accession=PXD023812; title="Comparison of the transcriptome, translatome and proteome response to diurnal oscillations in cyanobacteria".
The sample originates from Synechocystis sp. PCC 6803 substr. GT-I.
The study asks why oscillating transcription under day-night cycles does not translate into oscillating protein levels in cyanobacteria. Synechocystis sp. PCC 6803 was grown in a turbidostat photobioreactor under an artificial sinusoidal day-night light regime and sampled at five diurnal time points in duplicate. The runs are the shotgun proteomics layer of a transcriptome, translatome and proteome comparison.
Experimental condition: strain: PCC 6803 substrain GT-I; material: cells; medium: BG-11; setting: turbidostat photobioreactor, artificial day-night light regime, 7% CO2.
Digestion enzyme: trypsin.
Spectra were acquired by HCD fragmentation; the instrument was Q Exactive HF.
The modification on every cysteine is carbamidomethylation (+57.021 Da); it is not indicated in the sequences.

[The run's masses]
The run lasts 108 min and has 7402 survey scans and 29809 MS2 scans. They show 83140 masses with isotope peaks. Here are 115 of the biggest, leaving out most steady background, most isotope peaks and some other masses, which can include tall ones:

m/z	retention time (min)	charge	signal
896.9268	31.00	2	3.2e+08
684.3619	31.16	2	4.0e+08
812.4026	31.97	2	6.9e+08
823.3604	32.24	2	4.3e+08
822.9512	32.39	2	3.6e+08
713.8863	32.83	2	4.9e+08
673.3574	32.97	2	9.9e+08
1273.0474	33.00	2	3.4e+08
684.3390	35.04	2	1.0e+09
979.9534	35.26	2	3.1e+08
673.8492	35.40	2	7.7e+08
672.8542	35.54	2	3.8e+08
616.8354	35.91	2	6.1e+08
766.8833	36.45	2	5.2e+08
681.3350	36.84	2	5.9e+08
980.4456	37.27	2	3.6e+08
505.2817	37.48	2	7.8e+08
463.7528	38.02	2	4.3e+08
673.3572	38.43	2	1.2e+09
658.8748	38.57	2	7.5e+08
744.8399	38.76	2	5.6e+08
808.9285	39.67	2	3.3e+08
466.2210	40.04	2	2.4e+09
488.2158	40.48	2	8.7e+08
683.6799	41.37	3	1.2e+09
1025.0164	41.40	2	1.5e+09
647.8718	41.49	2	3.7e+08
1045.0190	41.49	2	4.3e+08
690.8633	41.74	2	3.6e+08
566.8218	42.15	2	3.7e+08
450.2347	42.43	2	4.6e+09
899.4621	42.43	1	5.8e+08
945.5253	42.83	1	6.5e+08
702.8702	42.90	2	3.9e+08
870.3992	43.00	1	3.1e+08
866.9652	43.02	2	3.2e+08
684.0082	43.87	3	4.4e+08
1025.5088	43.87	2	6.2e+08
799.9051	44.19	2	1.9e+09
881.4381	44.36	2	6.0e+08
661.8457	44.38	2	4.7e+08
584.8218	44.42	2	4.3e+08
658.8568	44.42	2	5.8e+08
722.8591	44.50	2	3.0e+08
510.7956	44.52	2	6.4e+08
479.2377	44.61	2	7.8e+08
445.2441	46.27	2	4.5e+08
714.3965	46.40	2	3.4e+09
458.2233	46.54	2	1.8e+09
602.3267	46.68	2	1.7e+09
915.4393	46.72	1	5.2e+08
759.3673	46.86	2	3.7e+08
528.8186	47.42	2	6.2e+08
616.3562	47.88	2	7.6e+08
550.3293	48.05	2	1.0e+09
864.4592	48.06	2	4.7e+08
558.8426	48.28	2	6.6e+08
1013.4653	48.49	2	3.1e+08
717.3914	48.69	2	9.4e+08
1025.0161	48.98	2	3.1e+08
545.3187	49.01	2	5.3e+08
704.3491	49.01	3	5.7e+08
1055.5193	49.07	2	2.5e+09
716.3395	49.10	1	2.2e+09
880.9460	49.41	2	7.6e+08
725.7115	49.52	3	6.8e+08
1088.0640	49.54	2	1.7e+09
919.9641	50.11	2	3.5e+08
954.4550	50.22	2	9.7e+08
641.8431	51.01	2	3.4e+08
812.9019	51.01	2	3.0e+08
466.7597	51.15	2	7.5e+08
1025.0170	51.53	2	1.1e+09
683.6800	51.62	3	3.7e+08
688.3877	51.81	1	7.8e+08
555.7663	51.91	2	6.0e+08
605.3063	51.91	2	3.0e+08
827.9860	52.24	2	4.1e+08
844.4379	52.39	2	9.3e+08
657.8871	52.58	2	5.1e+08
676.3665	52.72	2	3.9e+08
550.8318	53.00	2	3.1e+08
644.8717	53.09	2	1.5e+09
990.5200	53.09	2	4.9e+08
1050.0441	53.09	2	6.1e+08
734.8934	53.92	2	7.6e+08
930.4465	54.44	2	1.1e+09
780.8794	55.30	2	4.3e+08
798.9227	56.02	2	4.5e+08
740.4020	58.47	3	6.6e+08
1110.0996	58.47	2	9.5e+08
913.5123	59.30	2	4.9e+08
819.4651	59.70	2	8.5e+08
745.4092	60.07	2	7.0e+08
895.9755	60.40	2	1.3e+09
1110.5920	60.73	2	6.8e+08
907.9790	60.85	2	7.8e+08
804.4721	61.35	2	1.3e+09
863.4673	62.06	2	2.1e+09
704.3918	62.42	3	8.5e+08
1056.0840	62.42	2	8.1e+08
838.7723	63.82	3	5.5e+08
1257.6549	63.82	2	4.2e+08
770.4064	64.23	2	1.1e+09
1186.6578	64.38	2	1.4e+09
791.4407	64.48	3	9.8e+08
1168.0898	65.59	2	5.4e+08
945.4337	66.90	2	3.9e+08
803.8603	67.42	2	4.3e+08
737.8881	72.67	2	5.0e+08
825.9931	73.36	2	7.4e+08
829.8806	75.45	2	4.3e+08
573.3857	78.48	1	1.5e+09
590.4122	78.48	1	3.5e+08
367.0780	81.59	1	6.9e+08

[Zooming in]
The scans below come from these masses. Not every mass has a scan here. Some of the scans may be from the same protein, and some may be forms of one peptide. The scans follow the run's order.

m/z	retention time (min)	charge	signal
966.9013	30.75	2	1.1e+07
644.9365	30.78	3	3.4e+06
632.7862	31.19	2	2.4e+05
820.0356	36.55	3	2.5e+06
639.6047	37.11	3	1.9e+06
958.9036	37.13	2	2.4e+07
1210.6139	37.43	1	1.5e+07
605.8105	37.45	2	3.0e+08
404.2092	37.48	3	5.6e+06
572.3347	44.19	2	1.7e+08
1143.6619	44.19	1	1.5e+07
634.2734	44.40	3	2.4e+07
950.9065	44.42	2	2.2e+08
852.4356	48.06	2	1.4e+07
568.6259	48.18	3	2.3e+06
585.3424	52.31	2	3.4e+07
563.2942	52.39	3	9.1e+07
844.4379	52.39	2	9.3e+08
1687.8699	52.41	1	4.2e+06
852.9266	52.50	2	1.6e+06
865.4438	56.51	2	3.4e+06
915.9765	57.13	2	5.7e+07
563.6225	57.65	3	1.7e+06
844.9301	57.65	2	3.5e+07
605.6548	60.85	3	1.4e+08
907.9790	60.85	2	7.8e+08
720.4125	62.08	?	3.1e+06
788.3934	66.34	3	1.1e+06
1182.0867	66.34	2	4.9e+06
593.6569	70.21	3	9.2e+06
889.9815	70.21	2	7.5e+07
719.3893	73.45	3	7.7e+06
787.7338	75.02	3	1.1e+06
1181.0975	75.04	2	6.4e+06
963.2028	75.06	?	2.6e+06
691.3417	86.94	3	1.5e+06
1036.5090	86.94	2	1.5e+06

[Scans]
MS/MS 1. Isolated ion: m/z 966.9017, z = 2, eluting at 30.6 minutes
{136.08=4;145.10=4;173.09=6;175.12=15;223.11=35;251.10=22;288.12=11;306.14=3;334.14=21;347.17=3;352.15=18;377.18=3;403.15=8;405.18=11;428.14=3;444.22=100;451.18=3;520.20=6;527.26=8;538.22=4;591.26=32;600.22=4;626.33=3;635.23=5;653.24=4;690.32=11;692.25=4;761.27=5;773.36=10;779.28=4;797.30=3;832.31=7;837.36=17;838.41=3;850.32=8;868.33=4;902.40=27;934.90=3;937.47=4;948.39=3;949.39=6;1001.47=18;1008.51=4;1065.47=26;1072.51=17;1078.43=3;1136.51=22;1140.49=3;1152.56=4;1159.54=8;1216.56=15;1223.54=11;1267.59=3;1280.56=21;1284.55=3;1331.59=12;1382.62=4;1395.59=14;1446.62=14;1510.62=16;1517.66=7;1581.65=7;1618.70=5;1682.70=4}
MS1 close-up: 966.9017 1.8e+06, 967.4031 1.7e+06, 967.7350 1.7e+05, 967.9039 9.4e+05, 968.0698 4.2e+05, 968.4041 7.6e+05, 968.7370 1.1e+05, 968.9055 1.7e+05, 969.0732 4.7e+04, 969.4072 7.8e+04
Assignments:
y1: 175.12
y3: 347.17
y4: 444.22
y5: 591.26
y6: 690.32
y7: 837.36
y9: 1065.47
y10: 1136.51
y11: 1223.54
y12: 1280.56
y13: 1395.59
y14: 1510.62
y15: 1581.65
y16: 1682.70
b2: 251.10
b3: 352.15
b5: 538.22
b6: 653.24
b8: 797.30
b9: 868.33
y5-CH4SO: 527.26
y6-CH4SO: 626.33
y7-CH4SO: 773.36
y8-CH4SO: 902.40
y8-H2O: 948.39
y9-CH4SO: 1001.47
y10-CH4SO: 1072.51
y11-CH4SO: 1159.54
y12-CH4SO: 1216.56
y13-CH4SO: 1331.59
y14-CH4SO: 1446.62
y15-CH4SO: 1517.66
y16-CH4SO: 1618.70
b3-H2O: 334.14
b4-H2O: 405.18
b5-H2O: 520.20
b6-H2O: 635.23
b7-H2O: 692.25
b8-H2O: 779.28
b9-H2O: 850.32
b10-H2O: 949.39
b11-H2O: 1078.43
a2: 223.11
prec-CH4SO^2: 934.90
int. TA-CO: 145.10
int. TA: 173.09
int. TAD: 288.12
int. TADD: 403.15
int. YTAD: 451.18
imm. Y: 136.08
Peptide call: SYTADDGSAVEM[+15.9949]VM[+15.9949]PGDR - 0.99

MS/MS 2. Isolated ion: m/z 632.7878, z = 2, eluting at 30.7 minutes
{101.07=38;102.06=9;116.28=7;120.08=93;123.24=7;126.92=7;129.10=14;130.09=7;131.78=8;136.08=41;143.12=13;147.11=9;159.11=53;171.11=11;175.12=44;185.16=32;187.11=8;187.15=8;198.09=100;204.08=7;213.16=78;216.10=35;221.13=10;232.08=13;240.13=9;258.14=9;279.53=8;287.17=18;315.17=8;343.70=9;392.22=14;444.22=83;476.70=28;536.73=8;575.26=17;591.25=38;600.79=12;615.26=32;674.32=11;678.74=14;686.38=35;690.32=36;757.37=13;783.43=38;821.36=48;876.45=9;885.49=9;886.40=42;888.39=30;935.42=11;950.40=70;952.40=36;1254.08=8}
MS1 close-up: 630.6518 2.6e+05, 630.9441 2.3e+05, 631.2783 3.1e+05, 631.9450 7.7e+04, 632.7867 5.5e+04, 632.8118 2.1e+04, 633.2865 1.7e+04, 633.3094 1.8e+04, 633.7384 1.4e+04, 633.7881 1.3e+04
Against scan 1, this peptide measures about 668.23 Da lighter. Shared peaks include scan 1's y1, y4, y5 and y6.
Assignments:
y1: 175.12
y4: 444.22
y5: 591.25
y6: 690.32
y8: 950.40
b3: 216.10
b4: 315.17
b6: 575.26
b7: 674.32
b8: 821.36
y7-CH4SO: 757.37
y8-CH4SO: 886.40
b3-H2O: 198.09
a4: 287.17
prec-CH4SO^2: 600.79
int. SAV-H2O: 240.13
int. SAV: 258.14
imm. E: 102.06
Peptide call: GSAVEMVM[+15.9949]PGDR - 0.98

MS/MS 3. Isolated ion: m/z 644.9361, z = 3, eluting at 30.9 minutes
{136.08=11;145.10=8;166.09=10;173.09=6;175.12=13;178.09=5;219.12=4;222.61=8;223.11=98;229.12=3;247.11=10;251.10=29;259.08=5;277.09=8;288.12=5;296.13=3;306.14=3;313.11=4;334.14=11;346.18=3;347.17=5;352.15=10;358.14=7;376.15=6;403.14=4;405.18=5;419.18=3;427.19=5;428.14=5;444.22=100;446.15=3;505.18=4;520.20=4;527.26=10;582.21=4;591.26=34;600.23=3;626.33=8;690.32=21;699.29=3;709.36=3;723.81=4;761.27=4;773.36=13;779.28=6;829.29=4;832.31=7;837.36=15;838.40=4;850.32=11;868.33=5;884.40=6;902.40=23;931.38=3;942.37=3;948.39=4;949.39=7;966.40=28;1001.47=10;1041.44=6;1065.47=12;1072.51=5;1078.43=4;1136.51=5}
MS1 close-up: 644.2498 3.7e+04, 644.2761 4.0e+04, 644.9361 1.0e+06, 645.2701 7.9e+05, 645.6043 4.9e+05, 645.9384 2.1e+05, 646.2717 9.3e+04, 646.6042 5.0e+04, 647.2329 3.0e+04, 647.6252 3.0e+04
The same neutral mass as scan 1, in a different charge state and at about the same time. Shared peaks include scan 1's y1, y3, y4, y5, y6, y7, y9 and y10.
Assignments:
y1: 175.12
y3: 347.17
y4: 444.22
y4^2: 222.61
y5: 591.26
y5^2: 296.13
y6: 690.32
y7: 837.36
y7^2: 419.18
y8: 966.40
y9: 1065.47
y10: 1136.51
b2: 251.10
b3: 352.15
b9: 868.33
y4-NH3: 427.19
y5-CH4SO: 527.26
y6-CH4SO: 626.33
y7-CH4SO: 773.36
y8-CH4SO: 902.40
y8-H2O: 948.39
y9-CH4SO: 1001.47
y10-CH4SO: 1072.51
b3-H2O: 334.14
b4-H2O: 405.18
b5-H2O: 520.20
b8-H2O: 779.28
b9-H2O: 850.32
b10-H2O: 949.39
b11-H2O: 1078.43
a2: 223.11
int. TA-CO: 145.10
int. TA: 173.09
int. M[+15.9949]V-CO: 219.12
int. VE: 229.12
int. M[+15.9949]V: 247.11
int. EM[+15.9949]-H2O: 259.08
int. EM[+15.9949]: 277.09
int. TAD: 288.12
int. VEM[+15.9949]-H2O: 358.14
int. VEM[+15.9949]: 376.15
int. TADD: 403.14
imm. Y: 136.08
Peptide call: SYTADDGSAVEM[+15.9949]VM[+15.9949]PGDR - 0.99

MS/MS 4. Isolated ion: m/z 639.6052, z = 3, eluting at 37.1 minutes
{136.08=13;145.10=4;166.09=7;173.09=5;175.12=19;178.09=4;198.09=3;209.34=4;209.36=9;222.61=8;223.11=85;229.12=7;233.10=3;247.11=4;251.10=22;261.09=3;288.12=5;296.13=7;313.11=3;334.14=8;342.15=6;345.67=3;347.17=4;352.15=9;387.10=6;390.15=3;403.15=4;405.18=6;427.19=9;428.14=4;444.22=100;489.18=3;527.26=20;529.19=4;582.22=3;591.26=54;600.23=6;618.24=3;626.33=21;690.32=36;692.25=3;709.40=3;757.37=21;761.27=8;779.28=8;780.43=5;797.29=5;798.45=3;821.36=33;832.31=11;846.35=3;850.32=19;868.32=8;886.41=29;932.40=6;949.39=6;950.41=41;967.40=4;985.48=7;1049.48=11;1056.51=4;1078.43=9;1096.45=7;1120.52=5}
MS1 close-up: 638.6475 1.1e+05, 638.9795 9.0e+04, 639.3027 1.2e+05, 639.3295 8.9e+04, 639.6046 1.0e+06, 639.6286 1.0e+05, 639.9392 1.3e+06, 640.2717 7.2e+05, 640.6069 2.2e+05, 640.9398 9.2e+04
Compared with scan 3, the neutral mass is about 15.99 Da lighter. Recurring here: that scan's b3, y1, y3, y4, y4^2, y5, y5^2 and y6. Shifted by that mass: scan 3's y7 to 821.36, y8 to 950.41, y9 to 1049.48, y10 to 1120.52.
Assignments:
y1: 175.12
y3: 347.17
y4: 444.22
y4^2: 222.61
y5: 591.26
y5^2: 296.13
y6: 690.32
y6^2: 345.67
y7: 821.36
y8: 950.41
y9: 1049.48
y10: 1120.52
b2: 251.10
b3: 352.15
b8: 797.29
b10: 967.40
b11: 1096.45
y4-NH3: 427.19
y5-CH4SO: 527.26
y6-CH4SO: 626.33
y7-CH4SO: 757.37
y8-CH4SO: 886.41
y8-H2O: 932.40
y9-CH4SO: 985.48
y10-CH4SO: 1056.51
b2-H2O: 233.10
b3-H2O: 334.14
b4-H2O: 405.18
b7-H2O: 692.25
b8-H2O: 779.28
b9-H2O: 850.32
b10-H2O: 949.39
b11-H2O: 1078.43
a2: 223.11
int. TA-CO: 145.10
int. TA: 173.09
int. VE: 229.12
int. VM[+15.9949]: 247.11
int. EM: 261.09
int. TAD: 288.12
int. TADD: 403.15
imm. Y: 136.08
Peptide call: SYTADDGSAVEMVM[+15.9949]PGDR - 0.99

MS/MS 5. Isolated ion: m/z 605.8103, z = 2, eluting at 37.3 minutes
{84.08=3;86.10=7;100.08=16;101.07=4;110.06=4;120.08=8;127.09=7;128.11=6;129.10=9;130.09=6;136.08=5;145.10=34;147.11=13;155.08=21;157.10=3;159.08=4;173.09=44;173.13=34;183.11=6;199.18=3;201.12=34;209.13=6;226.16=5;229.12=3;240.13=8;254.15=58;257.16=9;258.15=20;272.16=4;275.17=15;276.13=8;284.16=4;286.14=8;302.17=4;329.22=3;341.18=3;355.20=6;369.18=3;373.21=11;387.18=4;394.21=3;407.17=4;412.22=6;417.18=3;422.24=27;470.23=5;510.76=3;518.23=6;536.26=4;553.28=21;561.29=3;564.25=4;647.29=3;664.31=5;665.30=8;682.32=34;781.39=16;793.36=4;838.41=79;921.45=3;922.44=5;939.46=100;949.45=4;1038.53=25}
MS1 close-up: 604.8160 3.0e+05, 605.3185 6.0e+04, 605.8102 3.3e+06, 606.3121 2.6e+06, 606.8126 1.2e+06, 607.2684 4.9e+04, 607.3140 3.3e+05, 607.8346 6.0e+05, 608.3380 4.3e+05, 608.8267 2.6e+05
Assignments:
y1: 147.11
y2: 275.17
y3: 422.24
y4: 553.28
y5: 682.32
y6: 781.39
y7: 838.41
y8: 939.46
y8^2: 470.23
y9: 1038.53
b2: 173.09
b3: 272.16
b4: 373.21
y1-H2O: 129.10
y1-NH3: 130.09
y2-H2O: 257.16
y2-NH3: 258.15
y4-NH3: 536.26
y5-H2O: 664.31
y5-NH3: 665.30
y8-H2O: 921.45
y8-NH3: 922.44
y9-H2O^2: 510.76
y10-H2O^2: 561.29
b2-H2O: 155.08
b3-H2O: 254.15
b4-H2O: 355.20
b5-H2O: 412.22
a2: 145.10
int. GV: 157.10
int. TG: 159.08
int. TV-CO: 173.13
int. TV-H2O: 183.11
int. TV: 201.12
int. VE: 229.12
int. FQ: 276.13
int. TVT-H2O: 284.16
int. GVE: 286.14
int. TVT: 302.17
int. MFQ: 407.17
int. GVEM: 417.18
imm. K-NH3: 84.08
imm. Q: 101.07
imm. F: 120.08
Peptide call: ATVTGVEMFQK - 0.99

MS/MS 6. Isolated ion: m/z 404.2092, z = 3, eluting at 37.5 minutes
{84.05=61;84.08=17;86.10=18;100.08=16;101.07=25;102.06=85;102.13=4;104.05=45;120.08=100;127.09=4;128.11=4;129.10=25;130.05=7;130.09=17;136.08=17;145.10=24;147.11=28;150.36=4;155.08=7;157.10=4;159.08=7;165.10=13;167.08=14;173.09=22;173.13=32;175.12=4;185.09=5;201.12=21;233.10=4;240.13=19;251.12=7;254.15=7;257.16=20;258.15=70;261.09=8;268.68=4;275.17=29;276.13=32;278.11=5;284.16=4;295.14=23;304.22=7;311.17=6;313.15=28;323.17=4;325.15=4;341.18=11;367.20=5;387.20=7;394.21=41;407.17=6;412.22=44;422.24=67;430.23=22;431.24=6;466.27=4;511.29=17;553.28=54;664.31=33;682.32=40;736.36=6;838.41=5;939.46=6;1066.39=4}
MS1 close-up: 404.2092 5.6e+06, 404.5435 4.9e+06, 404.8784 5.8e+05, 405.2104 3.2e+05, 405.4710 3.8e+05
The same neutral mass as scan 5, in a different charge state and at about the same time. Recurring here: that scan's b2, y1, y2, y3, y4, y5, y7 and y8.
Assignments:
y1: 147.11
y2: 275.17
y3: 422.24
y4: 553.28
y5: 682.32
y7: 838.41
y8: 939.46
b2: 173.09
b5: 430.23
y1-H2O: 129.10
y1-NH3: 130.09
y2-H2O: 257.16
y2-NH3: 258.15
y5-H2O: 664.31
b2-H2O: 155.08
b3-H2O: 254.15
b5-H2O: 412.22
b6-H2O: 511.29
a2: 145.10
int. GV: 157.10
int. TG: 159.08
int. TV-CO: 173.13
int. TV: 201.12
int. EM-CO: 233.10
int. EM: 261.09
int. FQ: 276.13
int. MFQ: 407.17
imm. E-H2O: 84.05
imm. K-NH3: 84.08
imm. Q: 101.07
imm. E: 102.06
imm. M: 104.05
imm. F: 120.08
Peptide call: ATVTGVEMFQK - 0.99

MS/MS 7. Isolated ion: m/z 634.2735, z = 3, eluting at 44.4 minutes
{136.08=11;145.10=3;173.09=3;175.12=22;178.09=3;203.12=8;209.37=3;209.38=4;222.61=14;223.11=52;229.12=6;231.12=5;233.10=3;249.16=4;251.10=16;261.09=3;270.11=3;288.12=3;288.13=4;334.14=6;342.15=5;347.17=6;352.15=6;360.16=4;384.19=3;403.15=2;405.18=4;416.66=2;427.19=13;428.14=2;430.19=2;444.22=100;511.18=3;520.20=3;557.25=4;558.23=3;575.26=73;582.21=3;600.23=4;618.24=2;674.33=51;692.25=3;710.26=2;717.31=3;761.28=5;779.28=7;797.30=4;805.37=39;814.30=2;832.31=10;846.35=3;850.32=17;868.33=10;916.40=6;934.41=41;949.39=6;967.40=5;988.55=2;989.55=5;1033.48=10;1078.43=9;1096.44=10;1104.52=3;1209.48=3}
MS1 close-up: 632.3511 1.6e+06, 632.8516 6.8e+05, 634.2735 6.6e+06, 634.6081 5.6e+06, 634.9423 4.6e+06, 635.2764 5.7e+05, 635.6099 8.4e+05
Against scan 4, this peptide measures about 16.00 Da lighter. Recurring here: scan 4's b3, b8, b10, b11, y1, y3, y4 and y4^2. Shifted by that mass, divided by the ion's charge: scan 4's y5 to 575.26, y5^2 to 288.13, y6 to 674.33, y7 to 805.37, y8 to 934.41.
Assignments:
y1: 175.12
y3: 347.17
y4: 444.22
y4^2: 222.61
y5: 575.26
y5^2: 288.13
y6: 674.33
y7: 805.37
y8: 934.41
y9: 1033.48
y10: 1104.52
b2: 251.10
b3: 352.15
b7: 710.26
b8: 797.30
b9: 868.33
b10: 967.40
b11: 1096.44
y4-NH3: 427.19
y5-H2O: 557.25
y5-NH3: 558.23
y8-H2O: 916.40
b2-H2O: 233.10
b3-H2O: 334.14
b4-H2O: 405.18
b5-H2O: 520.20
b7-H2O: 692.25
b8-H2O: 779.28
b9-H2O: 850.32
b10-H2O: 949.39
b11-H2O: 1078.43
b12-H2O: 1209.48
a2: 223.11
int. TA-CO: 145.10
int. TA: 173.09
int. MV-CO: 203.12
int. VE: 229.12
int. MV: 231.12
int. EM: 261.09
int. PGD: 270.11
int. TAD: 288.12
int. VEM-H2O: 342.15
int. VEM: 360.16
int. TADD: 403.15
imm. Y: 136.08
Peptide call: SYTADDGSAVEMVMPGDR - 0.99

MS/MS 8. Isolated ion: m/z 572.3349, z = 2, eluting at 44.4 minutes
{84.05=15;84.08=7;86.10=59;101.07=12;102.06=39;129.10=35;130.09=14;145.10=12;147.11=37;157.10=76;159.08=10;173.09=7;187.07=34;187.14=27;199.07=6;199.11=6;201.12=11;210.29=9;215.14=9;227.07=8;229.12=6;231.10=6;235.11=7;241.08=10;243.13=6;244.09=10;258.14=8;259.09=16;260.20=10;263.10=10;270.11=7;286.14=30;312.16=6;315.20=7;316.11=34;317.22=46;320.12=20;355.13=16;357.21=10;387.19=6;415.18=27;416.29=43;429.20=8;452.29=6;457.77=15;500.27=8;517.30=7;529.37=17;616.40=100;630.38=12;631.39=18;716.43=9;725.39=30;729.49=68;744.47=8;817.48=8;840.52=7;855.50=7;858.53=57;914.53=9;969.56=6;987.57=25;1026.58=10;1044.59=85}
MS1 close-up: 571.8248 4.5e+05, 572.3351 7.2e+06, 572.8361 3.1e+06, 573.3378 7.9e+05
Assignments:
y1: 147.11
y2: 260.20
y3: 317.22
y4: 416.29
y5: 529.37
y6: 616.40
y7: 729.49
y8: 858.53
y9: 987.57
y10: 1044.59
b2: 157.10
b3: 286.14
b4: 415.18
y1-NH3: 130.09
y8-H2O: 840.52
y9-H2O: 969.56
y10-H2O: 1026.58
a2: 129.10
a3: 258.14
a4: 387.19
int. GE-CO: 159.08
int. GE: 187.07
int. IS: 201.12
int. EI-CO: 215.14
int. EE-CO: 231.10
int. EE-H2O: 241.08
int. EI: 243.13
int. EE: 259.09
int. GEE: 316.11
int. SIVG: 357.21
int. GEEI: 429.20
imm. E-H2O: 84.05
imm. K-NH3: 84.08
imm. L/I: 86.10
imm. E: 102.06
Peptide call: VGEEISIVGIK - 0.99

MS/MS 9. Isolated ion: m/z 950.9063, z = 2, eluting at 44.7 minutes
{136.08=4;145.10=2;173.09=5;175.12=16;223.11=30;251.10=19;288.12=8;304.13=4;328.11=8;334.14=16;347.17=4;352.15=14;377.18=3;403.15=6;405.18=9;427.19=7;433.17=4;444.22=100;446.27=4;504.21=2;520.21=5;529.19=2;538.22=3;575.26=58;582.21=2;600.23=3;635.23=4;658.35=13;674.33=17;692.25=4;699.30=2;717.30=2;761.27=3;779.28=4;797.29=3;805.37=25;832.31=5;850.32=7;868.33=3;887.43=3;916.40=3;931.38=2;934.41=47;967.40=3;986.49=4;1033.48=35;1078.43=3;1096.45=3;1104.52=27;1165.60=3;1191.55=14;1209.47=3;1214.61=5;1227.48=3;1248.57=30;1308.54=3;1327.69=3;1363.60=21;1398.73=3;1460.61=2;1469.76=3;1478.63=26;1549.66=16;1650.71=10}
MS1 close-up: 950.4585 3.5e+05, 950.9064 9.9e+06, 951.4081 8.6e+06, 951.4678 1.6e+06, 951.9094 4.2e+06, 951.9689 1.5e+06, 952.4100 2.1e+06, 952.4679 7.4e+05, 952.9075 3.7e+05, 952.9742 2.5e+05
The same neutral mass as scan 7, in a different charge state and at about the same time. The peaks in common include that scan's y3, y4, y5, y6, y7, y8, y9 and y10.
Assignments:
y1: 175.12
y3: 347.17
y4: 444.22
y5: 575.26
y6: 674.33
y7: 805.37
y8: 934.41
y9: 1033.48
y10: 1104.52
y11: 1191.55
y12: 1248.57
y13: 1363.60
y14: 1478.63
y15: 1549.66
y16: 1650.71
b2: 251.10
b3: 352.15
b5: 538.22
b8: 797.29
b9: 868.33
b10: 967.40
b11: 1096.45
b12: 1227.48
y4-NH3: 427.19
y8-H2O: 916.40
y14-H2O: 1460.61
b3-H2O: 334.14
b4-H2O: 405.18
b5-H2O: 520.21
b6-H2O: 635.23
b7-H2O: 692.25
b8-H2O: 779.28
b9-H2O: 850.32
b11-H2O: 1078.43
b12-H2O: 1209.47
b13-H2O: 1308.54
a2: 223.11
int. TA-CO: 145.10
int. TA: 173.09
int. TAD: 288.12
int. TADD: 403.15
imm. Y: 136.08
Peptide call: SYTADDGSAVEMVMPGDR - 0.99

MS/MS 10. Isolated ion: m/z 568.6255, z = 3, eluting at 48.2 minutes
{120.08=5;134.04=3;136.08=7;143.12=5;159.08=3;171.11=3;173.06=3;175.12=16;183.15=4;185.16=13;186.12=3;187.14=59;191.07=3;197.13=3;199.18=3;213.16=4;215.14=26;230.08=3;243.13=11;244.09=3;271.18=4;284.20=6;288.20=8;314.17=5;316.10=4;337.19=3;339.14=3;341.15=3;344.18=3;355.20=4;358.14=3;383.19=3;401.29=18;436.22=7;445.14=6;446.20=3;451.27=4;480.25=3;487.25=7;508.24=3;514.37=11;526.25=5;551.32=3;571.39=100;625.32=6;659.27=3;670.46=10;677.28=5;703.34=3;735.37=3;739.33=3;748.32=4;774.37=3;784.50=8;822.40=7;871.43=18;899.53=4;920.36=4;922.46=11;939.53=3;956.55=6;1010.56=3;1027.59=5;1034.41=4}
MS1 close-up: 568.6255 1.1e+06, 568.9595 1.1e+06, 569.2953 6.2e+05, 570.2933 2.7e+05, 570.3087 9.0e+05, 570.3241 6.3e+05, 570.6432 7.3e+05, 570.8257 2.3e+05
Assignments:
y1: 175.12
y2: 288.20
y3: 401.29
y4: 514.37
y5: 571.39
y6: 670.46
y7: 784.50
y8: 899.53
y9: 956.55
y10: 1027.59
b2: 215.14
b3: 344.18
b6: 677.28
b7: 748.32
b9: 920.36
b10: 1034.41
y2-NH3: 271.18
y9-NH3: 939.53
y10-NH3: 1010.56
b2-H2O: 197.13
b6-H2O: 659.27
a2: 187.14
int. GL-CO: 143.12
int. GL: 171.11
int. GD: 173.06
int. DN: 230.08
int. LE: 243.13
int. AGD: 244.09
int. GLL: 284.20
int. AGDN: 358.14
Peptide call: TLEEGM[+15.9949]AGDNVGLLLR - 0.99

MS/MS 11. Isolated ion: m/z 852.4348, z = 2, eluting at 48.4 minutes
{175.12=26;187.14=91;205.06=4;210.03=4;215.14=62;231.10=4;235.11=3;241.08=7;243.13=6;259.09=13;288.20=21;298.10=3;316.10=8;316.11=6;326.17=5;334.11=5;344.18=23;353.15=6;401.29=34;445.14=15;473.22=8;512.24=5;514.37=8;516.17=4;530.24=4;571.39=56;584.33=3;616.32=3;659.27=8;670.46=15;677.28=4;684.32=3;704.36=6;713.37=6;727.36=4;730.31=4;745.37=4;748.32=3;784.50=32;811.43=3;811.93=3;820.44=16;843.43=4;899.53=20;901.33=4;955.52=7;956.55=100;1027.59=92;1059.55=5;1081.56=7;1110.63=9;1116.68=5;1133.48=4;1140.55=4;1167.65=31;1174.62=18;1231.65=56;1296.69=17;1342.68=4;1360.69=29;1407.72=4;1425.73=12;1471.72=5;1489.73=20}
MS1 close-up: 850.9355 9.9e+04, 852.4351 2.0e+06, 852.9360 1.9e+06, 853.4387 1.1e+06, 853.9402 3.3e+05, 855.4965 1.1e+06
The same neutral mass as scan 10, at another charge and at about the same time. Recurring here: that scan's y3, y4, y5, y6, y7, y8, y9 and y10.
Assignments:
y1: 175.12
y2: 288.20
y3: 401.29
y4: 514.37
y5: 571.39
y6: 670.46
y7: 784.50
y8: 899.53
y9: 956.55
y10: 1027.59
y11: 1174.62
y12: 1231.65
y12^2: 616.32
y13: 1360.69
y14: 1489.73
y14^2: 745.37
b2: 215.14
b3: 344.18
b4: 473.22
b5: 530.24
b6: 677.28
b7: 748.32
b11: 1133.48
y11-CH4SO: 1110.63
y12-CH4SO: 1167.65
y12-CH4SO^2: 584.33
y13-CH4SO: 1296.69
y13-H2O: 1342.68
y14-CH4SO: 1425.73
y14-H2O: 1471.72
y14-CH4SO^2: 713.37
b3-H2O: 326.17
b5-H2O: 512.24
b6-H2O: 659.27
b7-CH4SO: 684.32
b7-H2O: 730.31
a2: 187.14
prec-CH4SO^2: 820.44
prec-H2O^2: 843.43
int. GM[+15.9949]: 205.06
int. EE-CO: 231.10
int. EE-H2O: 241.08
int. LE: 243.13
int. EE: 259.09
int. EEG-H2O: 298.10
int. EGM[+15.9949]-H2O: 316.10
int. EEG: 316.11
int. EGM[+15.9949]: 334.11
Peptide call: TLEEGM[+15.9949]AGDNVGLLLR - 0.99

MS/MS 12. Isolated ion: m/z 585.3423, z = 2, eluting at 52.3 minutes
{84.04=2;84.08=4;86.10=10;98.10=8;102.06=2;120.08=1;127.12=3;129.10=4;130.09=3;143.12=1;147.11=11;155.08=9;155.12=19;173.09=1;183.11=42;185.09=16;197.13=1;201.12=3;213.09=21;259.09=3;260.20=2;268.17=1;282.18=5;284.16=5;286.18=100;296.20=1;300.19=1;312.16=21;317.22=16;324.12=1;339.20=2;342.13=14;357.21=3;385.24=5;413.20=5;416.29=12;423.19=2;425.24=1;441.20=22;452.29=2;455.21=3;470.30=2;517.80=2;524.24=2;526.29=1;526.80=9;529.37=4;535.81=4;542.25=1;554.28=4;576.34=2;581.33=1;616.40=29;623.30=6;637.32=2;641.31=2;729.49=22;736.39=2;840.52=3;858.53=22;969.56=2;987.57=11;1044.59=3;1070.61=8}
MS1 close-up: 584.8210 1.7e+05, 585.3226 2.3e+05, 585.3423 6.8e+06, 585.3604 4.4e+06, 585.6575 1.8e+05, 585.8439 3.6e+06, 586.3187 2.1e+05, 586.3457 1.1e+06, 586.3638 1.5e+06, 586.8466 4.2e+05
Against scan 8, the neutral mass is about 26.01 Da heavier. The peaks in common include that scan's y3, y4, y5, y6, y7, y8, y9 and y10. Moved by the same mass: that scan's b2 to 183.11, b3 to 312.16, b4 to 441.20.
Assignments:
y1: 147.11
y2: 260.20
y3: 317.22
y4: 416.29
y5: 529.37
y6: 616.40
y7: 729.49
y8: 858.53
y9: 987.57
y10: 1044.59
b2: 183.11
b3: 312.16
b4: 441.20
b5: 554.28
b6: 641.31
y1-H2O: 129.10
y1-NH3: 130.09
y3-NH3: 300.19
y8-H2O: 840.52
y9-H2O: 969.56
b4-H2O: 423.19
b6-H2O: 623.30
b7-H2O: 736.39
a1: 98.10
a2: 155.12
a3: 284.16
a4: 413.20
a5: 526.29
prec-H2O^2: 576.34
int. IS: 201.12
int. EE: 259.09
int. SIVG: 357.21
imm. E-H2O: 84.04
imm. K-NH3: 84.08
imm. L/I: 86.10
imm. E: 102.06
Peptide call: [+26.0157]-VGEEISIVGIK - 0.65

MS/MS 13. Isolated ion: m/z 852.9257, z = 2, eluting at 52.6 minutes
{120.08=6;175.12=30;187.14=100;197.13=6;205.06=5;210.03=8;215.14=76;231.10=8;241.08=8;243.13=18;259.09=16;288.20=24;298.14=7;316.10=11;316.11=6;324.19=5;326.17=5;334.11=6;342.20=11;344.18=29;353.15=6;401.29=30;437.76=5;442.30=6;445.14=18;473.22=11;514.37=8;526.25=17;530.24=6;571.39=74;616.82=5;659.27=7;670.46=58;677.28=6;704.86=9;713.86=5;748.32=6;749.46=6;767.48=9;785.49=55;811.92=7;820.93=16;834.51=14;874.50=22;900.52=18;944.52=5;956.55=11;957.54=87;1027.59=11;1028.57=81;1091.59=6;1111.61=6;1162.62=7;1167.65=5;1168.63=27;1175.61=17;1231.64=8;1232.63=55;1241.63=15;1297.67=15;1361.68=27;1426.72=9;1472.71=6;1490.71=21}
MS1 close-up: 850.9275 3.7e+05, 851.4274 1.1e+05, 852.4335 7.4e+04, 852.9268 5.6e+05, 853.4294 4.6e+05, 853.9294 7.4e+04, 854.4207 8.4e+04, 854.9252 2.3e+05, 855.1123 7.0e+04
Against scan 11, this peptide measures about 0.98 Da heavier. The peaks in common include that scan's b6, b7, y1, y2, y3, y4, y5 and y6. Moved by the same mass: scan 11's y7 to 785.49, y8 to 900.52, y9 to 957.54, y10 to 1028.57, y11 to 1175.61.
Assignments:
y1: 175.12
y2: 288.20
y3: 401.29
y4: 514.37
y5: 571.39
y6: 670.46
y7: 785.49
y8: 900.52
y9: 957.54
y10: 1028.57
y11: 1175.61
y12: 1232.63
y12^2: 616.82
y13: 1361.68
y14: 1490.71
b2: 215.14
b3: 344.18
b4: 473.22
b5: 530.24
b6: 677.28
b7: 748.32
y11-CH4SO: 1111.61
y12-CH4SO: 1168.63
y13-CH4SO: 1297.67
y14-CH4SO: 1426.72
y14-H2O: 1472.71
b2-H2O: 197.13
b3-H2O: 326.17
b6-H2O: 659.27
a2: 187.14
prec-CH4SO^2: 820.93
int. GM[+15.9949]: 205.06
int. EE-CO: 231.10
int. EE-H2O: 241.08
int. LE: 243.13
int. EE: 259.09
int. EGM[+15.9949]-H2O: 316.10
int. EEG: 316.11
int. EGM[+15.9949]: 334.11
Peptide call: TLEEGM[+15.9949]AGDN[+0.9840]VGLLLR - 0.99

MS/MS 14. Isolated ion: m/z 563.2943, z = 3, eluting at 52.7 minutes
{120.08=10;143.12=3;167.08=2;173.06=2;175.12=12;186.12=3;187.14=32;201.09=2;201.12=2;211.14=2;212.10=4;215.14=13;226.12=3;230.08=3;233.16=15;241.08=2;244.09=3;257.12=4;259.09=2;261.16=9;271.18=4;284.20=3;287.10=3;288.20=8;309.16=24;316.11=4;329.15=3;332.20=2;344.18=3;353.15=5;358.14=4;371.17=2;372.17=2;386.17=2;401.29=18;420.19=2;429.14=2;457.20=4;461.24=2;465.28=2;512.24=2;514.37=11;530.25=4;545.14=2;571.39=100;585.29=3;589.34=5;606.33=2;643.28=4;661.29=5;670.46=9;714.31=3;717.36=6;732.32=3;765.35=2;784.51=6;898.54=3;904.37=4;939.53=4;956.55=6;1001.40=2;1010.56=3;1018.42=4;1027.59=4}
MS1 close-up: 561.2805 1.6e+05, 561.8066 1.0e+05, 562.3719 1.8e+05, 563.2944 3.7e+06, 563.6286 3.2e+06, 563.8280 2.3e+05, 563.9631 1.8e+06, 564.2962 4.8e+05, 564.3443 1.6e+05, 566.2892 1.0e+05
Against scan 10, this peptide measures about 15.99 Da lighter. Shared peaks include scan 10's y2, y3, y4, y5, y6, y7, y9 and y10. Moved by the same mass: that scan's b6 to 661.29, b7 to 732.32, b9 to 904.37, b10 to 1018.42.
Assignments:
y1: 175.12
y2: 288.20
y3: 401.29
y4: 514.37
y5: 571.39
y6: 670.46
y7: 784.51
y9: 956.55
y10: 1027.59
b2: 215.14
b3: 344.18
b5: 530.25
b6: 661.29
b7: 732.32
b9: 904.37
b10: 1018.42
y2-NH3: 271.18
y9-NH3: 939.53
y10-NH3: 1010.56
b5-H2O: 512.24
b6-H2O: 643.28
b7-H2O: 714.31
b10-NH3: 1001.40
a2: 187.14
int. GD: 173.06
int. DN: 230.08
int. EE-H2O: 241.08
int. AGD: 244.09
int. EE: 259.09
int. GLL: 284.20
int. GDN: 287.10
int. EEG: 316.11
int. DNV: 329.15
int. AGDN: 358.14
int. LEE: 372.17
int. GDNV: 386.17
Peptide call: TLEEGMAGDNVGLLLR - 0.99

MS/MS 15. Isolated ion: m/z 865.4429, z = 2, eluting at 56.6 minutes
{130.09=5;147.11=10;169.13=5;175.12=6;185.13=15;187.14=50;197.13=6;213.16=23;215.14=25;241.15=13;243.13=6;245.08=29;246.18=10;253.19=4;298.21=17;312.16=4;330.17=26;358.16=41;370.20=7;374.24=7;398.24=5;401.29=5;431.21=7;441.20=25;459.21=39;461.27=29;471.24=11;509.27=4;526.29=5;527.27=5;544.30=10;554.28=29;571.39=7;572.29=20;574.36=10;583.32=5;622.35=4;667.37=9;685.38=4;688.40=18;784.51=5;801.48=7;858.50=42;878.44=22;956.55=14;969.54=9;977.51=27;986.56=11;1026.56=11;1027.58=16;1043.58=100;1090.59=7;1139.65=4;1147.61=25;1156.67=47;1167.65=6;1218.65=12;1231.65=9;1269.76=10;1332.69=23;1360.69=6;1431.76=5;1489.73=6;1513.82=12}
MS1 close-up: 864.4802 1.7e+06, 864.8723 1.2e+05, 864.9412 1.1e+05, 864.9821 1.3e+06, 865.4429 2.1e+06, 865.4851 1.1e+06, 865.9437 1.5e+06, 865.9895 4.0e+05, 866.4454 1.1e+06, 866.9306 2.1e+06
Assignments:
y1: 175.12
y3: 401.29
y5: 571.39
y7: 784.51
y9: 956.55
y10: 1027.58
y12: 1231.65
y13: 1360.69
y14: 1489.73
b2: 241.15
b3: 370.20
y12-CH4SO: 1167.65
a2: 213.16
Peptide call: [+26.0157]-TLEEGM[+15.9949]AGDNVGLLLR - 0.35

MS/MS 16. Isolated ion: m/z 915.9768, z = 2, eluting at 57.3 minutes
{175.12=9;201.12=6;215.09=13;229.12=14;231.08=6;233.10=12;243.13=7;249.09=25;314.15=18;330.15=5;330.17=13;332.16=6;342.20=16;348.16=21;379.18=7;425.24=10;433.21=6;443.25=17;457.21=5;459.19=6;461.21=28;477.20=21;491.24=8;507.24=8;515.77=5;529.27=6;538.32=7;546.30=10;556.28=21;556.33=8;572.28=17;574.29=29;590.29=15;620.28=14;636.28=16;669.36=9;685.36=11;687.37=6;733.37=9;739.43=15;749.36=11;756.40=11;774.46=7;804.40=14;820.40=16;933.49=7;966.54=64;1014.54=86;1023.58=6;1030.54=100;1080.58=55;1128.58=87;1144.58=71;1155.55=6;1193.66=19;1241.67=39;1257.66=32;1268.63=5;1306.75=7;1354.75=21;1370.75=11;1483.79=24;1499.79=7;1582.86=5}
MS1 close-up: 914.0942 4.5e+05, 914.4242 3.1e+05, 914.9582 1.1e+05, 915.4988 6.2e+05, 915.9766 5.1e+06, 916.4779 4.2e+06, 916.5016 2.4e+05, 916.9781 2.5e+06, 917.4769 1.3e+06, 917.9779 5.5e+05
Assignments:
y1: 175.12
y3: 379.18
y4: 507.24
y5: 636.28
y6: 749.36
y7: 820.40
y8: 933.49
y9: 1030.54
y9^2: 515.77
y10: 1144.58
y11: 1257.66
y12: 1370.75
y13: 1499.79
b2: 233.10
b3: 332.16
b4: 461.21
b5: 574.29
b6: 687.37
y5-CH4SO: 572.28
y6-CH4SO: 685.36
y7-CH4SO: 756.40
y9-CH4SO: 966.54
y10-CH4SO: 1080.58
y11-CH4SO: 1193.66
y12-CH4SO: 1306.75
b2-H2O: 215.09
b3-H2O: 314.15
b5-H2O: 556.28
b6-H2O: 669.36
a4: 433.21
a5: 546.30
int. TVE: 330.17
int. VEL: 342.20
int. TVEL: 443.25
Peptide call: MTVELINPIAIEQGM[+15.9949]R - 0.95

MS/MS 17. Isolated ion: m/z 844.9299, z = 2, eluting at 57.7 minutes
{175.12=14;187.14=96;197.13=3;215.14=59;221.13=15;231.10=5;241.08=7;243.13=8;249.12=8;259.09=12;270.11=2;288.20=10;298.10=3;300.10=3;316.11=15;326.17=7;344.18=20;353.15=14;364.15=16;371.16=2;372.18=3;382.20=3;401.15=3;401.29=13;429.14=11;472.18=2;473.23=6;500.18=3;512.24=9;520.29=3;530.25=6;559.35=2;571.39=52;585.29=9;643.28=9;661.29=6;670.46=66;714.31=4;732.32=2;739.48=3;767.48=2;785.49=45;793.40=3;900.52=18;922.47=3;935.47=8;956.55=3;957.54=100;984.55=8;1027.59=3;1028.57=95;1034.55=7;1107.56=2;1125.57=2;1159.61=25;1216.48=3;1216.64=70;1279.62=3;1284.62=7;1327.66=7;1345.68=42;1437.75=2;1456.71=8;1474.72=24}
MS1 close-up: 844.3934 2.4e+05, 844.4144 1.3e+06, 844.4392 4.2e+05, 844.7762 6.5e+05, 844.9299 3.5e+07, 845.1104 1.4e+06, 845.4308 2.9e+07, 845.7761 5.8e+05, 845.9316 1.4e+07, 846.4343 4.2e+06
Relative to scan 14, this peptide measures about 0.98 Da heavier. Shared peaks include scan 14's b5, b6, b7, y1, y2, y3, y5 and y6. Moved by the same mass: scan 14's y7 to 785.49, y9 to 957.54, y10 to 1028.57.
Assignments:
y1: 175.12
y2: 288.20
y3: 401.29
y5: 571.39
y6: 670.46
y7: 785.49
y8: 900.52
y9: 957.54
y10: 1028.57
y11: 1159.61
y12: 1216.64
y13: 1345.68
y14: 1474.72
b2: 215.14
b3: 344.18
b4: 473.23
b5: 530.25
b6: 661.29
b7: 732.32
y13-H2O: 1327.66
y14-H2O: 1456.71
b2-H2O: 197.13
b3-H2O: 326.17
b5-H2O: 512.24
b6-H2O: 643.28
b7-H2O: 714.31
a2: 187.14
int. EE-CO: 231.10
int. EE-H2O: 241.08
int. LE: 243.13
int. EE: 259.09
int. EEG-H2O: 298.10
int. EEG: 316.11
int. LEE: 372.18
Peptide call: TLEEGMAGDN[+0.9840]VGLLLR - 0.99

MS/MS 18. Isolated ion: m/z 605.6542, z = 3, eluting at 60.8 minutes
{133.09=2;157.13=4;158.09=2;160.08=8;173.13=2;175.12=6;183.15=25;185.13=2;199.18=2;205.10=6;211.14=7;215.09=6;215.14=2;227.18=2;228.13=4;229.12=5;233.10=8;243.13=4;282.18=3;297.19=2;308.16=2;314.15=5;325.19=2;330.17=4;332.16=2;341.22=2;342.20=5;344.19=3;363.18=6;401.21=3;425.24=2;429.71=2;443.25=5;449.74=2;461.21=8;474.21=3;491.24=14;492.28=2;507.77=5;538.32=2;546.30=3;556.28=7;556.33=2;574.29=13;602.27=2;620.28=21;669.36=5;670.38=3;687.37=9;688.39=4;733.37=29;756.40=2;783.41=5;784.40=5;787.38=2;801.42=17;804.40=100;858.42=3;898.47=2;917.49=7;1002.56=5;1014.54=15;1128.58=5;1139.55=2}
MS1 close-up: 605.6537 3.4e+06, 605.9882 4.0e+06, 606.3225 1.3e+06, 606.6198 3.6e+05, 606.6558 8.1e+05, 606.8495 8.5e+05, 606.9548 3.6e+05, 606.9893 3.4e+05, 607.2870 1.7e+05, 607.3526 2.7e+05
Against scan 16, the neutral mass is about 16.00 Da lighter. The peaks in common include scan 16's b2, b3, b4, b5, b6 and y1. Moved by the same mass: that scan's y3 to 363.18, y4 to 491.24, y5 to 620.28, y6 to 733.37, y7 to 804.40.
Assignments:
y1: 175.12
y3: 363.18
y4: 491.24
y5: 620.28
y6: 733.37
y7: 804.40
y8: 917.49
y9: 1014.54
y9^2: 507.77
y10: 1128.58
b2: 233.10
b3: 332.16
b4: 461.21
b5: 574.29
b6: 687.37
b7: 801.42
b8: 898.47
y1-NH3: 158.09
y4-NH3: 474.21
y5-H2O: 602.27
y7-NH3: 787.38
b2-H2O: 215.09
b3-H2O: 314.15
b5-H2O: 556.28
b6-H2O: 669.36
b7-H2O: 783.41
b7-NH3: 784.40
a2: 205.10
a5: 546.30
int. IA-CO: 157.13
int. PI-CO: 183.15
int. IA: 185.13
int. LI-CO: 199.18
int. PI: 211.14
int. EL-CO: 215.14
int. LI: 227.18
int. IN: 228.13
int. VE: 229.12
int. EL: 243.13
int. PIA: 282.18
int. INP: 325.19
int. TVE: 330.17
int. LIN: 341.22
int. VEL: 342.20
int. TVEL: 443.25
Peptide call: MTVELINPIAIEQGMR - 0.99

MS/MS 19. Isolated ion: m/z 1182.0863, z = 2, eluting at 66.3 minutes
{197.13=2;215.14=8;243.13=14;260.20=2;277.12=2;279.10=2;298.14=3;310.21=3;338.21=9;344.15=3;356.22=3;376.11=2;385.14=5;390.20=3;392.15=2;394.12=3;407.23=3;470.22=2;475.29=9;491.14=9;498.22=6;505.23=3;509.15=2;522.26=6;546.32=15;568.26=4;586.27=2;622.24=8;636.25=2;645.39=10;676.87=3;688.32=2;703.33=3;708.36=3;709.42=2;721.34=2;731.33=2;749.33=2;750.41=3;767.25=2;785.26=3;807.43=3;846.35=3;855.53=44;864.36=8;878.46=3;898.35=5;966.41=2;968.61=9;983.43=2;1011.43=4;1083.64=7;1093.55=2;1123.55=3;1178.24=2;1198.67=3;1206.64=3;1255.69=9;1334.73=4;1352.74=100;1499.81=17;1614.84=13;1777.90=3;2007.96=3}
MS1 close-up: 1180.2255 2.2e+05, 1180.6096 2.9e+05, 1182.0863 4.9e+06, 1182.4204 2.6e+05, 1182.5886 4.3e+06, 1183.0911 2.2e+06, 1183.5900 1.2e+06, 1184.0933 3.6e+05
Assignments:
y2: 260.20
y5: 475.29
y6: 546.32
y7: 645.39
y9: 855.53
y10: 968.61
y11: 1083.64
y12: 1198.67
y13: 1255.69
y14: 1352.74
y14^2: 676.87
y15: 1499.81
y15^2: 750.41
y16: 1614.84
y17: 1777.90
y19: 2007.96
b2: 243.13
b3: 356.22
b5: 586.27
b6: 749.33
b7: 864.36
b8: 1011.43
y14-H2O: 1334.73
b3-H2O: 338.21
b5-H2O: 568.26
b6-H2O: 731.33
b7-H2O: 846.35
a2: 215.14
a6: 721.34
a8: 983.43
int. DY: 279.10
int. PIV: 310.21
int. LS[+27.9949]D: 344.15
int. S[+27.9949]DY-H2O: 376.11
int. PGDD: 385.14
int. S[+27.9949]DY: 394.12
int. PGDDI: 498.22
int. S[+27.9949]DYD: 509.15
Peptide call: ELLS[+27.9949]DYDFPGDDIPIVAGSALK - 0.90

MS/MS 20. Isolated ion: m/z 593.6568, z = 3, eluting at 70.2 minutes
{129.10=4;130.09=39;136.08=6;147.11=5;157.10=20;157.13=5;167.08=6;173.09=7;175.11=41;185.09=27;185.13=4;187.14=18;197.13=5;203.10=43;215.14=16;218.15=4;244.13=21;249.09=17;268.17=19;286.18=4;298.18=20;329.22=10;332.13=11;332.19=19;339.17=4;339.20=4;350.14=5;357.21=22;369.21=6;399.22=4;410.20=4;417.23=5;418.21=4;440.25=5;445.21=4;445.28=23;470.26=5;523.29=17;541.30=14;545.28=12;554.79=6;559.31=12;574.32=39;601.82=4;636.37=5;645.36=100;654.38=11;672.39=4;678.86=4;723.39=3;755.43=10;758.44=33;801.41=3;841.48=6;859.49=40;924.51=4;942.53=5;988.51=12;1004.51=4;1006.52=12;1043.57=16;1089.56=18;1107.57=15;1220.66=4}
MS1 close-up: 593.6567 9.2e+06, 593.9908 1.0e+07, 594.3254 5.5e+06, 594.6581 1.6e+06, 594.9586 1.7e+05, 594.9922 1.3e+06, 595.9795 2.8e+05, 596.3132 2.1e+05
Assignments:
y1: 147.11
y2: 218.15
y4: 332.19
y5: 445.28
y6: 574.32
y7: 645.36
y8: 758.44
y9: 859.49
y10: 1006.52
y11: 1107.57
y12: 1220.66
b2: 203.10
b4: 417.23
b6: 559.31
b7: 672.39
y1-H2O: 129.10
y1-NH3: 130.09
y9-H2O: 841.48
y10-H2O: 988.51
y11-CH4SO: 1043.57
y11-H2O: 1089.56
y11-H2O^2: 545.28
y12-H2O^2: 601.82
y15-H2O^2: 723.39
b2-H2O: 185.09
b3-H2O: 298.18
b4-H2O: 399.22
b5-H2O: 470.26
b6-H2O: 541.30
b7-H2O: 654.38
b8-H2O: 755.43
a2: 175.11
int. AI-CO: 157.13
int. TA: 173.09
int. AI: 185.13
int. TL-CO: 187.14
int. TL-H2O: 197.13
int. TL: 215.14
int. TAA: 244.13
int. TM[+15.9949]: 249.09
int. LTA-H2O: 268.17
int. LTA: 286.18
int. TM[+15.9949]T-H2O: 332.13
int. TM[+15.9949]T: 350.14
int. LTAA: 357.21
Peptide call: TTLTAAITM[+15.9949]TLAELGGAK - 0.99

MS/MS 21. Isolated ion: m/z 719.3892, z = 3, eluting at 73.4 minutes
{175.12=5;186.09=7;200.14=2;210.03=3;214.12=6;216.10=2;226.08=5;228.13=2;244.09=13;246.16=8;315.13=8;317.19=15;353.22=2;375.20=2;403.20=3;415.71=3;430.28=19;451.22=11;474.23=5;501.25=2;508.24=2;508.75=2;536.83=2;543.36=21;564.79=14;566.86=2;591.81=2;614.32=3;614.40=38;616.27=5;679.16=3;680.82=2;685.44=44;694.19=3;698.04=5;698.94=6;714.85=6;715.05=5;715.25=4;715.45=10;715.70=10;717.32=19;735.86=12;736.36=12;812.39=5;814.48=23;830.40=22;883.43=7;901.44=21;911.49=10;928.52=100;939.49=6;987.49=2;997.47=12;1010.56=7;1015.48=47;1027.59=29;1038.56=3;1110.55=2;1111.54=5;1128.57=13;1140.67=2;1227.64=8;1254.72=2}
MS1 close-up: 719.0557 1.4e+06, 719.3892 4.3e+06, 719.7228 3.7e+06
Assignments: none
Peptide call: unassigned

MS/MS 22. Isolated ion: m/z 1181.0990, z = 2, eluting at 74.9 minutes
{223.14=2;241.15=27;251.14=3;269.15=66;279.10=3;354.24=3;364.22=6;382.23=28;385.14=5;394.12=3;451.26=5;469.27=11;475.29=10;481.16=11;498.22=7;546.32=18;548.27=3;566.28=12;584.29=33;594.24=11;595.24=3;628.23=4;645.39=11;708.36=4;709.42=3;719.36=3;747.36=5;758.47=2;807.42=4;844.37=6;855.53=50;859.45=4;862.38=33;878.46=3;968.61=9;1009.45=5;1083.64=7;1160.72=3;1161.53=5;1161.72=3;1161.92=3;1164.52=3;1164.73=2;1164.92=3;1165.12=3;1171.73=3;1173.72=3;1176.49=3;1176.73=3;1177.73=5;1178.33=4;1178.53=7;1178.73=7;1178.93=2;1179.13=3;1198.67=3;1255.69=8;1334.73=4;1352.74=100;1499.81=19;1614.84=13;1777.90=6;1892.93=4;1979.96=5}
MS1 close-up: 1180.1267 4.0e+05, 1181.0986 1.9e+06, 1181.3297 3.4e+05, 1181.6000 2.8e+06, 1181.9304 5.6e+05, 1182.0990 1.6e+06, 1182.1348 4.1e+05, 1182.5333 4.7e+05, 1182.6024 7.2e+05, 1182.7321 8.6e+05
Against scan 19, the neutral mass is about 1.97 Da lighter. The peaks in common include scan 19's y10, y11, y12, y13, y14, y15, y16 and y17. Shifted by that mass: scan 19's b5 to 584.29, b6 to 747.36, b7 to 862.38, b8 to 1009.45.
Assignments:
y5: 475.29
y6: 546.32
y7: 645.39
y8: 758.47
y9: 855.53
y10: 968.61
y11: 1083.64
y12: 1198.67
y13: 1255.69
y14: 1352.74
y15: 1499.81
y16: 1614.84
y17: 1777.90
y18: 1892.93
y19: 1979.96
b2: 269.15
b3: 382.23
b4: 469.27
b5: 584.29
b6: 747.36
b7: 862.38
b8: 1009.45
y14-H2O: 1334.73
b2-H2O: 251.14
b3-H2O: 364.22
b4-H2O: 451.26
b5-H2O: 566.28
b7-H2O: 844.37
a2: 241.15
a3: 354.24
a6: 719.36
int. DY: 279.10
int. PGDD: 385.14
int. DYD: 394.12
int. SDYD: 481.16
int. PGDDI: 498.22
Peptide call: [+26.0157]-ELLSDYDFPGDDIPIVAGSALK - 0.90

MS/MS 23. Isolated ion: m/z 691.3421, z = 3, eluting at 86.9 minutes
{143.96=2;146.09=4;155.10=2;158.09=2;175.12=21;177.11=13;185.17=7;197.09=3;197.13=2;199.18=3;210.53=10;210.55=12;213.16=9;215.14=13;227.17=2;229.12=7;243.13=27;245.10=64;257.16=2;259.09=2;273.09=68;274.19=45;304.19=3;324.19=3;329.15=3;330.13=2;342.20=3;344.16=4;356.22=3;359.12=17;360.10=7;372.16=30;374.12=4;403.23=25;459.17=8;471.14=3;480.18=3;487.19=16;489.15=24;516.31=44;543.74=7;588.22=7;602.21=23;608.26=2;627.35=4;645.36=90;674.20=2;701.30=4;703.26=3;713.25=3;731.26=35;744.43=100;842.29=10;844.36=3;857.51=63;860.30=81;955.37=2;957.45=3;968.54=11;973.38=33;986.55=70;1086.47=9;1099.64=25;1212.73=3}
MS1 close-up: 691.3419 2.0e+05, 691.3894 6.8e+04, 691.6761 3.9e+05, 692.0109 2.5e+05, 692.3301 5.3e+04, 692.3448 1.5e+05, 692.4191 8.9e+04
Assignments:
y1: 175.12
y2: 274.19
y3: 403.23
y4: 516.31
y5: 645.36
y6: 744.43
y7: 857.51
y8: 986.55
y9: 1099.64
y10: 1212.73
b2: 273.09
b3: 372.16
b4: 487.19
b5: 602.21
b6: 731.26
b7: 860.30
b8: 973.38
b9: 1086.47
y1-NH3: 158.09
y2-NH3: 257.16
y5-H2O: 627.35
y8-H2O: 968.54
b6-H2O: 713.25
b7-H2O: 842.29
b8-H2O: 955.37
a2: 245.10
a3: 344.16
a6: 703.26
int. LV-CO: 185.17
int. LL-CO: 199.18
int. LV: 213.16
int. EL-CO: 215.14
int. LL: 227.17
int. VE: 229.12
int. EL: 243.13
int. EE: 259.09
int. ELV-H2O: 324.19
int. VDD: 330.13
int. ELV: 342.20
int. ELL: 356.22
int. DDE: 360.10
int. DEE: 374.12
int. VDDE: 459.17
int. DDEE: 489.15
Peptide call: [+26.0157]-DMVDDEELLELVELEVR - 0.90

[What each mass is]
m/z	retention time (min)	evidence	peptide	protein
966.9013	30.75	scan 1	SYTADDGSAVEM[+15.9949]VM[+15.9949]PGDR	tuf
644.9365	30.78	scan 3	SYTADDGSAVEM[+15.9949]VM[+15.9949]PGDR	tuf
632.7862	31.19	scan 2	GSAVEMVM[+15.9949]PGDR	tuf
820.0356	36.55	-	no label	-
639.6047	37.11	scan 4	SYTADDGSAVEMVM[+15.9949]PGDR	tuf
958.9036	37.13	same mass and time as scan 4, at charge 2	SYTADDGSAVEMVM[+15.9949]PGDR	tuf
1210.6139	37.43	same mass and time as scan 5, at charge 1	ATVTGVEMFQK	tuf
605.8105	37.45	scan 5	ATVTGVEMFQK	tuf
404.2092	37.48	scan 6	ATVTGVEMFQK	tuf
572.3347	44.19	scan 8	VGEEISIVGIK	tuf
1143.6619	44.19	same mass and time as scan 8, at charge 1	VGEEISIVGIK	tuf
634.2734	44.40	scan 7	SYTADDGSAVEMVMPGDR	tuf
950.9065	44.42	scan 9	SYTADDGSAVEMVMPGDR	tuf
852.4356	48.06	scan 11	TLEEGM[+15.9949]AGDNVGLLLR	tuf
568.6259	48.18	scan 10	TLEEGM[+15.9949]AGDNVGLLLR	tuf
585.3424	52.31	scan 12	[+26.0157]-VGEEISIVGIK (uncertain)	tuf, if the peptide is right
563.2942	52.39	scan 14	TLEEGMAGDNVGLLLR	tuf
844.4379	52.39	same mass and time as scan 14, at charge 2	TLEEGMAGDNVGLLLR	tuf
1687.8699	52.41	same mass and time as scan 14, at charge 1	TLEEGMAGDNVGLLLR	tuf
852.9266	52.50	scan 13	TLEEGM[+15.9949]AGDN[+0.9840]VGLLLR	tuf
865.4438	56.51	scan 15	[+26.0157]-TLEEGM[+15.9949]AGDNVGLLLR (only a guess)	tuf, if the peptide is right
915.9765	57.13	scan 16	MTVELINPIAIEQGM[+15.9949]R	tuf
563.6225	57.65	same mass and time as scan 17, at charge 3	TLEEGMAGDN[+0.9840]VGLLLR	tuf
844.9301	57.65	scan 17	TLEEGMAGDN[+0.9840]VGLLLR	tuf
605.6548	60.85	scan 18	MTVELINPIAIEQGMR	tuf
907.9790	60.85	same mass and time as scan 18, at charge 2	MTVELINPIAIEQGMR	tuf
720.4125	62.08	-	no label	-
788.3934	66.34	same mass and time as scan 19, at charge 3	ELLS[+27.9949]DYDFPGDDIPIVAGSALK	tuf
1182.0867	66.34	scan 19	ELLS[+27.9949]DYDFPGDDIPIVAGSALK	tuf
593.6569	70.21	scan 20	TTLTAAITM[+15.9949]TLAELGGAK	tuf
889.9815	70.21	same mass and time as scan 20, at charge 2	TTLTAAITM[+15.9949]TLAELGGAK	tuf
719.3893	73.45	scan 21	no label	-
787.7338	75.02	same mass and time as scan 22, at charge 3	[+26.0157]-ELLSDYDFPGDDIPIVAGSALK	tuf
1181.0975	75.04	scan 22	[+26.0157]-ELLSDYDFPGDDIPIVAGSALK	tuf
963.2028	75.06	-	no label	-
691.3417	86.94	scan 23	[+26.0157]-DMVDDEELLELVELEVR	tuf
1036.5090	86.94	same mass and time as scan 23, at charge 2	[+26.0157]-DMVDDEELLELVELEVR	tuf

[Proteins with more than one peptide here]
- Scans 1, 2, 3, 4, 5, 6, 7, 8, 9, 10, 11, 13, 14, 16, 17, 18, 19, 20, 22 and 23: 9 peptides of Elongation factor Tu (tuf, P74227). These scans cover residues 26-43, 139-177, 239-249, 254-280, 344-361 and 364-379 of its 399 residues. Scans 12 and 15 may belong here too.